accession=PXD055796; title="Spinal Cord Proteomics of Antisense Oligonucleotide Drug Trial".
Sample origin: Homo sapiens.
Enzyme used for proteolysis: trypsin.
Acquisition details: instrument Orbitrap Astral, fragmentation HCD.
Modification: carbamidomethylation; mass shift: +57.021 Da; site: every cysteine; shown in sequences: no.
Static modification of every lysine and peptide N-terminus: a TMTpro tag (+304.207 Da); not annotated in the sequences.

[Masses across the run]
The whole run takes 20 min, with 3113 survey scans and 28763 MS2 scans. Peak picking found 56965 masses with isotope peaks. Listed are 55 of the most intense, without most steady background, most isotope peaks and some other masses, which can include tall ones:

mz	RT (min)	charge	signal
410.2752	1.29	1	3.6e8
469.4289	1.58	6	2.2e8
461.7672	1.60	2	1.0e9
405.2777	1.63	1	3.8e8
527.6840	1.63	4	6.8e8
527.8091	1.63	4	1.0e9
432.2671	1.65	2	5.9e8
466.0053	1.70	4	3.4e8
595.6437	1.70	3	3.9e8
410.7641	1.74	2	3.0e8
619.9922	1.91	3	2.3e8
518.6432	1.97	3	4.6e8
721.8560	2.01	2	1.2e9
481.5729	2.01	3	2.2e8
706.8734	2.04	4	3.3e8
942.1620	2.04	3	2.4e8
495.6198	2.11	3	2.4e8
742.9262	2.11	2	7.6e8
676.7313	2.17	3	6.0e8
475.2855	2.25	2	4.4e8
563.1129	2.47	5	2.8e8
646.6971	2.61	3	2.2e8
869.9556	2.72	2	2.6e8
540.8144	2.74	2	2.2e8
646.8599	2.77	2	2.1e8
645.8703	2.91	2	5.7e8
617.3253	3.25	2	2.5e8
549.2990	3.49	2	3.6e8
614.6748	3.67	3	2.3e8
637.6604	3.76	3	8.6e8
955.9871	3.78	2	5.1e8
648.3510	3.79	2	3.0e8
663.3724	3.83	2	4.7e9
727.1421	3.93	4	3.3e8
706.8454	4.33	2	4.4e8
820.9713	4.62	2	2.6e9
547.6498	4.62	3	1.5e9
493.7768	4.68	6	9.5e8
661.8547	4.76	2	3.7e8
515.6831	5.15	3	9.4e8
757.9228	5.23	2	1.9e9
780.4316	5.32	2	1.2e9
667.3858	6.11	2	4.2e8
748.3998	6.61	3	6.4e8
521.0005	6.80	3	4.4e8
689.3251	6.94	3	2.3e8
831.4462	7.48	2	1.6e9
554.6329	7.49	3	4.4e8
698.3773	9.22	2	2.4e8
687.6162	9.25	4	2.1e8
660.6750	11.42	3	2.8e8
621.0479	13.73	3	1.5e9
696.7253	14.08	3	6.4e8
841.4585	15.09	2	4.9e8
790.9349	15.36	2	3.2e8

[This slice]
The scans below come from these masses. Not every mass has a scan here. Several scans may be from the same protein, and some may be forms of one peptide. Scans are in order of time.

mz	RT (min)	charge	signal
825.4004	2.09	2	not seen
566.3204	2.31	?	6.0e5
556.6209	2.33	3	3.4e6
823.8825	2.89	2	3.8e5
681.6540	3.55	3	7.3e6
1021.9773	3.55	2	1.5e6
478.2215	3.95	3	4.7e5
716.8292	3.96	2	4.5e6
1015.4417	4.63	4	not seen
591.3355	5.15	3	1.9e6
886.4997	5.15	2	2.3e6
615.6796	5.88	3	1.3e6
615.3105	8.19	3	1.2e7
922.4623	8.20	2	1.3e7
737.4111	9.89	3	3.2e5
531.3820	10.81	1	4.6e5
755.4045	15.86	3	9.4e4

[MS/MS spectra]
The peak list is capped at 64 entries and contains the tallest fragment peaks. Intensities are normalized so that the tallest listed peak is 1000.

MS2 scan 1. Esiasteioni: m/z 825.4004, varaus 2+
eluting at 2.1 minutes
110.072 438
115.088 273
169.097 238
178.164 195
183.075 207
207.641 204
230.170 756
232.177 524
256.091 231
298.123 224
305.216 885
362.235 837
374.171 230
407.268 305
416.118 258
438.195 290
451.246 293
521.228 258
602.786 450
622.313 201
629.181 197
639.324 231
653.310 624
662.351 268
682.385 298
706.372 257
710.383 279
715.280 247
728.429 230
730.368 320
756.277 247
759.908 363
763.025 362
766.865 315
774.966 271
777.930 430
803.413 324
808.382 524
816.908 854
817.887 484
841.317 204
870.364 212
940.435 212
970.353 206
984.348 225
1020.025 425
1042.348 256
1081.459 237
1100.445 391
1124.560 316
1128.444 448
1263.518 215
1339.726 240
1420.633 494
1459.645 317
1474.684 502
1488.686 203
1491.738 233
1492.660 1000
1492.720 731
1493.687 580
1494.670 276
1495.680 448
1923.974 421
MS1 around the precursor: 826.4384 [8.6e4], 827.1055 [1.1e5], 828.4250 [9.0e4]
Possible sequences:
1. GEMADCCAK (55%)
Peak annotations: cleaved tag at 305.216, b1 at 362.235, b3 at 622.313, y3 at 682.385, b5 at 808.382, a7 at 1100.445, b7 at 1128.444

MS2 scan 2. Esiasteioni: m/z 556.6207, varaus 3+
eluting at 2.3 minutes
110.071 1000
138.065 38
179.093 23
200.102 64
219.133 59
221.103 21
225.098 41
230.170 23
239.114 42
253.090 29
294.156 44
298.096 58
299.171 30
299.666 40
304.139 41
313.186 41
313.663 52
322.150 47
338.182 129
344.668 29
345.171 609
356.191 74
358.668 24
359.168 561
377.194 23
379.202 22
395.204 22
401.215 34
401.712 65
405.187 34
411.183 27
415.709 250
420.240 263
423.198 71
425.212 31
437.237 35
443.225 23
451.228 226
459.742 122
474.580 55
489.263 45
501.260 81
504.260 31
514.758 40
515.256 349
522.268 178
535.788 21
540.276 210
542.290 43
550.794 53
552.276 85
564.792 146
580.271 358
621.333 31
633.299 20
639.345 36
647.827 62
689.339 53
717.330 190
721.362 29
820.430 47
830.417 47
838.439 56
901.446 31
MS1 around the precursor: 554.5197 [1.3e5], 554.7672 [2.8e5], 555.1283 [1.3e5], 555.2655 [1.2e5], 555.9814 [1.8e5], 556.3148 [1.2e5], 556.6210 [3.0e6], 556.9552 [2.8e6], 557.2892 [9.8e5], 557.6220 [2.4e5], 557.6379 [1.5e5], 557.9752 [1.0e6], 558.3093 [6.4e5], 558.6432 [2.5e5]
Possible sequences:
1. DCHLAQVPSHTV (99%)
Peak annotations: Imm-H at 110.071, int(AQ) at 200.102, y2 at 219.133, int(HT-H2O) at 221.103, int(SH) at 225.098, int(HT) at 239.114, int(CH) at 298.096, int(AQV) at 299.171, int(PSH-H2O) at 304.139, int(LAQ) at 313.186, int(PSH) at 322.150, y3-H2O at 338.182, y3 at 356.191, b3++ at 359.168, b4++ at 415.709, b1 at 420.240, int(PSHT) at 423.198, y4-H2O at 425.212, y4 at 443.225, b5++ at 451.228, b6++ at 515.256, y5-H2O at 522.268, y10-H2O++ at 535.788, y5 at 540.276, a2 at 552.276, b7++ at 564.792, b2 at 580.271, y6-H2O at 621.333, y6 at 639.345, b9-H2O++ at 647.827, a3 at 689.339, b3 at 717.330, y8-H2O at 820.430, b4 at 830.417, y8 at 838.439, b5 at 901.446

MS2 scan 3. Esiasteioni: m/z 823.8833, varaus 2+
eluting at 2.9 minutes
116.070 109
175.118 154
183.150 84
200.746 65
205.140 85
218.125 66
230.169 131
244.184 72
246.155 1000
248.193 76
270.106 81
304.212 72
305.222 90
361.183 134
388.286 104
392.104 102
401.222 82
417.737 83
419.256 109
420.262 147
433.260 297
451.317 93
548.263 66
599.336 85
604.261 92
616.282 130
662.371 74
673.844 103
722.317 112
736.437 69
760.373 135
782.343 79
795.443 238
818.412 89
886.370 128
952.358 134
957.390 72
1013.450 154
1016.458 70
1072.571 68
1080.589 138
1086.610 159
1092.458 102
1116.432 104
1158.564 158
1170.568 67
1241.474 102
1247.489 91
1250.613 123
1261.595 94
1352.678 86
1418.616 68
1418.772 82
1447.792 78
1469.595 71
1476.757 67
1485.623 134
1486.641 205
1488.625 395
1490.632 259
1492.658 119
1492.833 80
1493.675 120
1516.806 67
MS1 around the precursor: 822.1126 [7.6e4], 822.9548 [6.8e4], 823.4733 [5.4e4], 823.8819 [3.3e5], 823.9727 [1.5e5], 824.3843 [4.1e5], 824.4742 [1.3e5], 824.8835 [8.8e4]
Possible sequences:
1. NLYCCAAEDAR (99%)
Peak annotations: y1 at 175.118, y2 at 246.155, y3 at 361.183, b1 at 419.256, y8 at 952.358

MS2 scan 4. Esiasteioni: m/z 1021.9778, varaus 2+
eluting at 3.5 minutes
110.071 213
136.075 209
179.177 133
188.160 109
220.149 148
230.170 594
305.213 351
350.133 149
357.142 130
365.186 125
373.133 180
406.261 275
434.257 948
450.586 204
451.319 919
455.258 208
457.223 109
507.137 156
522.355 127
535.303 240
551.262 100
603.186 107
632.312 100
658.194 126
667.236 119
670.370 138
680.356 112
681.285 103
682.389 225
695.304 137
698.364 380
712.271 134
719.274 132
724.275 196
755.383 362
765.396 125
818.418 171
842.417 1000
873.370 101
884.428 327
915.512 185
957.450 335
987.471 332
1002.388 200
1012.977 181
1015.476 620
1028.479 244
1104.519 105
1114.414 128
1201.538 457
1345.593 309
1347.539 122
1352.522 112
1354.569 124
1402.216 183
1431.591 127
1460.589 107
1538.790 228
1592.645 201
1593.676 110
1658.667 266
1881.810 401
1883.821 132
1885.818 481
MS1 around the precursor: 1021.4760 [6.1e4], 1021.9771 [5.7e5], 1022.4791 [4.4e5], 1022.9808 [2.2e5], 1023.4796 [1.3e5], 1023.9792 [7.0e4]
Possible sequences:
1. ETYGEMADCCAK (99%)
Peak annotations: Imm-Y at 136.075, cleaved tag at 305.213, int(YGE) at 350.133, a1 at 406.261, b1 at 434.257, y1 at 451.319, y2 at 522.355, b2 at 535.303, a3 at 670.370, b3-H2O at 680.356, y3 at 682.389, b3 at 698.364, b4 at 755.383, y4 at 842.417, b5 at 884.428, y5 at 957.450, a6 at 987.471, precursor-H2O++ at 1012.977, b6 at 1015.476, y6 at 1028.479, b8 at 1201.538, y9 at 1345.593, b11 at 1592.645

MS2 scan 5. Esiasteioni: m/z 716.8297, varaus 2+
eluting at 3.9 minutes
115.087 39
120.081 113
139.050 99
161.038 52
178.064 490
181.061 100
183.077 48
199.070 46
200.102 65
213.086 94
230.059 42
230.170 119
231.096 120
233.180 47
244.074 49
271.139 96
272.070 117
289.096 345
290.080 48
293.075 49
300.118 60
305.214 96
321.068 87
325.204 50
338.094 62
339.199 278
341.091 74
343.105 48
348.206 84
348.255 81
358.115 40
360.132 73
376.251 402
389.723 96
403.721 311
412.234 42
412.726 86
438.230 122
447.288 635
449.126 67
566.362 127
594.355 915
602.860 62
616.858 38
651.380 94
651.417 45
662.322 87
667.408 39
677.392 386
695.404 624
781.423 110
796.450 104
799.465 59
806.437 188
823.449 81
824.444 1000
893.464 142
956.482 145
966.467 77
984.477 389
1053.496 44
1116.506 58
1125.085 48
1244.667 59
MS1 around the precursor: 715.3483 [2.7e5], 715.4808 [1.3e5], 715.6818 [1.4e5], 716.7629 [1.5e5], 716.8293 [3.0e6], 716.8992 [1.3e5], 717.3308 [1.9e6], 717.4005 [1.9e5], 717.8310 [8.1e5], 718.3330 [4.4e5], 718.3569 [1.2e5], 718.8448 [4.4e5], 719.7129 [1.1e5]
Possible sequences:
1. AAFTECCQAA (99%)
Peak annotations: Imm-F at 120.081, int(QA) at 200.102, int(TE-H2O) at 213.086, int(TE) at 231.096, y3-H2O at 271.139, int(EC-H2O) at 272.070, int(CQ) at 289.096, int(EC) at 290.080, int(CC-CO) at 293.075, cleaved tag at 305.214, int(CC) at 321.068, a1 at 348.255, int(CQA) at 360.132, b1 at 376.251, b2 at 447.288, int(CCQ) at 449.126, a3 at 566.362, b3 at 594.355, a4 at 667.408, b4-H2O at 677.392, b4 at 695.404, a5 at 796.450, b5-H2O at 806.437, b5 at 824.444, a6 at 956.482, b6-H2O at 966.467, b6 at 984.477

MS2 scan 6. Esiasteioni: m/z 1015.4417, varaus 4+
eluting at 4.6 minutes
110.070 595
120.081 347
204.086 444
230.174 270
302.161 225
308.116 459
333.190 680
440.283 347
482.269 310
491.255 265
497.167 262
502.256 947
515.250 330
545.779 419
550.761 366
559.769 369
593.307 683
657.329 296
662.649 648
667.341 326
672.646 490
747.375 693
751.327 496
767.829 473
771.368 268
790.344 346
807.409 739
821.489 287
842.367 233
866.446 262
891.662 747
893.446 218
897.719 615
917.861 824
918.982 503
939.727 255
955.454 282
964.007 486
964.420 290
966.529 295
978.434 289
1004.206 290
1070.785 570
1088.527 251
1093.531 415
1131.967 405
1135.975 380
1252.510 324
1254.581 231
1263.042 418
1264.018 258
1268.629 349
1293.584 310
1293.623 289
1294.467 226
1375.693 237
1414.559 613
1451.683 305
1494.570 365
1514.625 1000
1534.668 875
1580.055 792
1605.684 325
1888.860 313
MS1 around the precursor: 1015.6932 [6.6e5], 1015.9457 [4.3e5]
Possible sequences:
1. CQPGFHSLTEAGCRPCSCDPSGSIDECNIETGR (90%)
Peak annotations: Imm-H at 110.070, Imm-F at 120.081, y3 at 333.190, b7-H2O++ at 550.761, b7++ at 559.769, b2 at 593.307, b4 at 747.375, y14++ at 767.829, b19+++ at 842.367, y8 at 978.434, b26+++ at 1070.785, b19++ at 1263.042, y22++ at 1264.018, y11 at 1293.584, y25++ at 1414.559, y27++ at 1514.625, y14 at 1534.668, b26++ at 1605.684, b14-NH3 at 1888.860

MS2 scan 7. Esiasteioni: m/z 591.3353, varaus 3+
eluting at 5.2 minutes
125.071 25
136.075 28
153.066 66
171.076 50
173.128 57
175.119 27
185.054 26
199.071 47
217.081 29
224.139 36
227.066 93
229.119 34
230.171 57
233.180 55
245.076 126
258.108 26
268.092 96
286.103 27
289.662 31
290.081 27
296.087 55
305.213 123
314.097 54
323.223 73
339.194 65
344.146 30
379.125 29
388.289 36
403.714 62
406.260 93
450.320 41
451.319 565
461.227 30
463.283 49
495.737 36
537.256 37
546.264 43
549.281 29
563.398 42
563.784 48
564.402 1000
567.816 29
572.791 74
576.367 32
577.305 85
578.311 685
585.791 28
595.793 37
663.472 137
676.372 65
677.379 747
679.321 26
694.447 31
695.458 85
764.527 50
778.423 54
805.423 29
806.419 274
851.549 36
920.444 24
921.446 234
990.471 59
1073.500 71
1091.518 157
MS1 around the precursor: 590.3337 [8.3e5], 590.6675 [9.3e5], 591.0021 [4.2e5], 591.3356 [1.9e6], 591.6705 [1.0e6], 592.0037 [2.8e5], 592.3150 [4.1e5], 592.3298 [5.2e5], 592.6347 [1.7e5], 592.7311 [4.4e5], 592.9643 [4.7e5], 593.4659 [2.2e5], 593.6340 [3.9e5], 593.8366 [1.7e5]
Possible sequences:
1. TGDVEDSTVLK (99%)
Peak annotations: int(ED-CO) at 217.081, int(ED-H2O) at 227.066, int(VE) at 229.119, int(ED) at 245.076, cleaved tag at 305.213, int(DVE) at 344.146, b1 at 406.260, y1 at 451.319, b2 at 463.283, y2 at 564.402, b3 at 578.311, y3 at 663.472, b4 at 677.379, y4 at 764.527, a5 at 778.423, b5 at 806.419, y5 at 851.549, b6 at 921.446, b7-H2O at 990.471, b8-H2O at 1091.518

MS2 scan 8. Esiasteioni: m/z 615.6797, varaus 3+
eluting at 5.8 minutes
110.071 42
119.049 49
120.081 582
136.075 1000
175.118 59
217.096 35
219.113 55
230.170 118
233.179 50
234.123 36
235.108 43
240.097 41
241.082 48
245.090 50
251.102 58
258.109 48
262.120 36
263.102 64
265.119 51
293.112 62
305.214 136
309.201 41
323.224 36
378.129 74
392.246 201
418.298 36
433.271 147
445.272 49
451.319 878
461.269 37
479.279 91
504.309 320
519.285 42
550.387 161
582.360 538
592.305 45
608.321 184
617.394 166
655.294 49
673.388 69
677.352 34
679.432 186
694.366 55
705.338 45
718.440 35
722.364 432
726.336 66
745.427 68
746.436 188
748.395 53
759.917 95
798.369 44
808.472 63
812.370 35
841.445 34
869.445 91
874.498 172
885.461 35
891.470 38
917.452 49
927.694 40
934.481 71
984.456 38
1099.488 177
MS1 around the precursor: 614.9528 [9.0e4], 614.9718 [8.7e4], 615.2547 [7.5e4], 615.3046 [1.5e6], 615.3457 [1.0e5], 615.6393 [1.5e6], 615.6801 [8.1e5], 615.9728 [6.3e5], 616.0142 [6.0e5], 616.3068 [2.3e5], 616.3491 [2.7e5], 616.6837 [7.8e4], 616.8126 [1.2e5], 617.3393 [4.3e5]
Possible sequences:
1. QALEQYEEVK (99%)
Peak annotations: Imm-Y at 136.075, int(EQ-H2O) at 240.097, int(EQ) at 258.109, int(YE-CO) at 265.119, int(YE) at 293.112, cleaved tag at 305.214, b1 at 433.271, y1 at 451.319, b2 at 504.309, y2 at 550.387, b3 at 617.394, y3 at 679.432, a4 at 718.440, b4 at 746.436, y4 at 808.472, b5 at 874.498

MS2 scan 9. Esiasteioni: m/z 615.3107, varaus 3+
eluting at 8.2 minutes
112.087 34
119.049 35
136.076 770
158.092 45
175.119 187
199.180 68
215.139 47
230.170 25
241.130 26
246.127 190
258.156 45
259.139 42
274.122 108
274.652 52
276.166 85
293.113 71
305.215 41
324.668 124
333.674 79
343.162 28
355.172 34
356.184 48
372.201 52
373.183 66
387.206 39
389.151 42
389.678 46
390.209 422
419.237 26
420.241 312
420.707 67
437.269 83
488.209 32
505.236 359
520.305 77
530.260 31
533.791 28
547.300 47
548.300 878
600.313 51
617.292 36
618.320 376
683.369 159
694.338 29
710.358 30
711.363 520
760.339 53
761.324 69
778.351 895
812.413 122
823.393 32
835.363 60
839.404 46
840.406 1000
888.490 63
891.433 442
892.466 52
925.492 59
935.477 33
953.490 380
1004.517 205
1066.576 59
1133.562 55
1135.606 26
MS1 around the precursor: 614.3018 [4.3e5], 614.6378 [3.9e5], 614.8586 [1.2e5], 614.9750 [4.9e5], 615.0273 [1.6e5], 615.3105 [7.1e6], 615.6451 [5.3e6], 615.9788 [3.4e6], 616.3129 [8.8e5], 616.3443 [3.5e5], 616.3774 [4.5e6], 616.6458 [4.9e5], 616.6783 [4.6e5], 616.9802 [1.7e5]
Possible sequences:
1. DQYELLCLDNTR (99%)
Peak annotations: Imm-R-NH3 at 112.087, Imm-Y at 136.076, y1-NH3 at 158.092, y1 at 175.119, int(LC-CO) at 246.127, y2-H2O at 258.156, y2-NH3 at 259.139, int(LC) at 274.122, y2 at 276.166, int(YE) at 293.113, cleaved tag at 305.215, int(LDN) at 343.162, y3-H2O at 372.201, y3-NH3 at 373.183, int(LLC) at 387.206, int(CLD) at 389.151, y6++ at 389.678, y3 at 390.209, b1 at 420.241, y4-NH3 at 488.209, y4 at 505.236, a2 at 520.305, b2 at 548.300, y5-H2O at 600.313, y5 at 618.320, a3 at 683.369, b3-NH3 at 694.338, b3 at 711.363, y6-H2O at 760.339, y6-NH3 at 761.324, y6 at 778.351, a4 at 812.413, b4 at 840.406, y7 at 891.433, a5 at 925.492, b5-H2O at 935.477, b5 at 953.490, y8 at 1004.517, b6 at 1066.576, y9 at 1133.562

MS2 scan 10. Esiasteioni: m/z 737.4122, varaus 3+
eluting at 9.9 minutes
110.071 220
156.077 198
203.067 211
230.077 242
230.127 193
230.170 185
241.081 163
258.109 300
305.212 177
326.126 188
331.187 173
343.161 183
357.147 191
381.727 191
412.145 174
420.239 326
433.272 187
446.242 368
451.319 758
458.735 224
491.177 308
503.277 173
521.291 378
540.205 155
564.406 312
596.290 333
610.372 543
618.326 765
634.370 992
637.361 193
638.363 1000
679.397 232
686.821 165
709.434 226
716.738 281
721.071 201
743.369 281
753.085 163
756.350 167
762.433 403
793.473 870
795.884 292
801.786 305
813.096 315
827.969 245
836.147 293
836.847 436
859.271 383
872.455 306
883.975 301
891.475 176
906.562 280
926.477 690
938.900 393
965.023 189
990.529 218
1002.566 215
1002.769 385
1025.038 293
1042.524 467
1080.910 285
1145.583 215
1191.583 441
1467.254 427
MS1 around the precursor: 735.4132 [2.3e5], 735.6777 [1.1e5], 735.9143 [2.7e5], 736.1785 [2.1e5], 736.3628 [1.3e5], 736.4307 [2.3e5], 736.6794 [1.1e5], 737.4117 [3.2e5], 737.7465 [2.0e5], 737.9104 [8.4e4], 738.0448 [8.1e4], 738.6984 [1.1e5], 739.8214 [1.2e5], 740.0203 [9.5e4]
Possible sequences:
1. DTLQEANDILN[Deamidated]NLK (50%)
2. DTLQEANDILNN[Deamidated]LK (50%)
Peak annotations under the best match: cleaved tag at 305.212, int(NDI) at 343.161, b1 at 420.239, y1 at 451.319, b2-H2O at 503.277, b2 at 521.291, y2 at 564.406, b3 at 634.370, b4 at 762.433, y4 at 793.473, b5 at 891.475, y5 at 906.562, b8 at 1191.583

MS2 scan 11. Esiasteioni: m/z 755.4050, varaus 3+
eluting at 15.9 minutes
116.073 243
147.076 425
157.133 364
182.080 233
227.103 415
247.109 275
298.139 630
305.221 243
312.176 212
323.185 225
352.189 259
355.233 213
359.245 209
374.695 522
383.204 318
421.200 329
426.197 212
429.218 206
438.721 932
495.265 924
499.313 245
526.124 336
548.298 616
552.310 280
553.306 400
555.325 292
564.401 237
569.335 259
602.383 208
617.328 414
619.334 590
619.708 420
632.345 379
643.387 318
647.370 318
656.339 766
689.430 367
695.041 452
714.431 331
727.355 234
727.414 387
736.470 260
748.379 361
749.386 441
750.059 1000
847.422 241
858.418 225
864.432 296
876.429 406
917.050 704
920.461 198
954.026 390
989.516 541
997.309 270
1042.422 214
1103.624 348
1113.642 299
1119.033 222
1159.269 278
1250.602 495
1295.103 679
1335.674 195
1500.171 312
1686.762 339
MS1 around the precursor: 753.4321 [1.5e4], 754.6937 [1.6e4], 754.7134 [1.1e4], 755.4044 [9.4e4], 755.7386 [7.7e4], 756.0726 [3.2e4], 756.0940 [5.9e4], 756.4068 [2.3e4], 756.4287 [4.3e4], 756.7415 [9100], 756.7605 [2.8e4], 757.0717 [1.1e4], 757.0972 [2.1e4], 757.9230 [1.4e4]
Possible sequences:
1. ENAEQLLIALEPEAASVY (90%)
Peak annotations: y1 at 182.080, b2 at 548.298, b3 at 619.334, b4 at 748.379, b5-H2O at 858.418, b5 at 876.429, b6 at 989.516

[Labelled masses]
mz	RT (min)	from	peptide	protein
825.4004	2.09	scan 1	GEMADCCAK (uncertain)	ALB, if the peptide is right
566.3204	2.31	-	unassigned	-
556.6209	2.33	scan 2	DCHLAQVPSHTV	TF
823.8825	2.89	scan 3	NLYCCAAEDAR	HSPA12B
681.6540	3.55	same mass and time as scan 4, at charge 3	ETYGEMADCCAK	ALB
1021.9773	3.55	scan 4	ETYGEMADCCAK	ALB
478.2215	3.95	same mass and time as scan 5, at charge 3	AAFTECCQAA	ALB
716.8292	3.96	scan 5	AAFTECCQAA	ALB
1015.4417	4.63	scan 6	CQPGFHSLTEAGCRPCSCDPSGSIDECNIETGR	LAMC1
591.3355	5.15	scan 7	TGDVEDSTVLK	FAF1
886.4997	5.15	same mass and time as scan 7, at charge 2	TGDVEDSTVLK	FAF1
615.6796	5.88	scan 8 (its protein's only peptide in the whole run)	QALEQYEEVK	SWAP70 (rests on one peptide)
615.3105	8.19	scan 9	DQYELLCLDNTR	TF
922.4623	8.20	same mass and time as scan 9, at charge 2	DQYELLCLDNTR	TF
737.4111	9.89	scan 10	DTLQEANDILN[Deamidated]NLK (site uncertain)	LAMC1
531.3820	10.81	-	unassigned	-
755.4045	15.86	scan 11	ENAEQLLIALEPEAASVY	HSPA12B

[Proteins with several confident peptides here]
- Scans 2 and 9: 2 peptides of Serotransferrin (TF, P02787). These scans cover residues 240-251 and 259-270 of its 698 residues.
- Scans 3 and 11: 2 peptides of Heat shock 70 kDa protein 12B (HSPA12B, Q96MM6). These scans cover residues 232-249 and 607-617 of its 686 residues.
- Scans 4 and 5: 2 peptides of Albumin (ALB, P02768). These scans cover residues 106-117 and 187-196 of its 609 residues. Scan 1 may belong here too.
- Scans 6 and 10: 2 peptides of Laminin subunit gamma-1 (LAMC1, P11047). These scans cover residues 430-462 and 1358-1371 of its 1609 residues.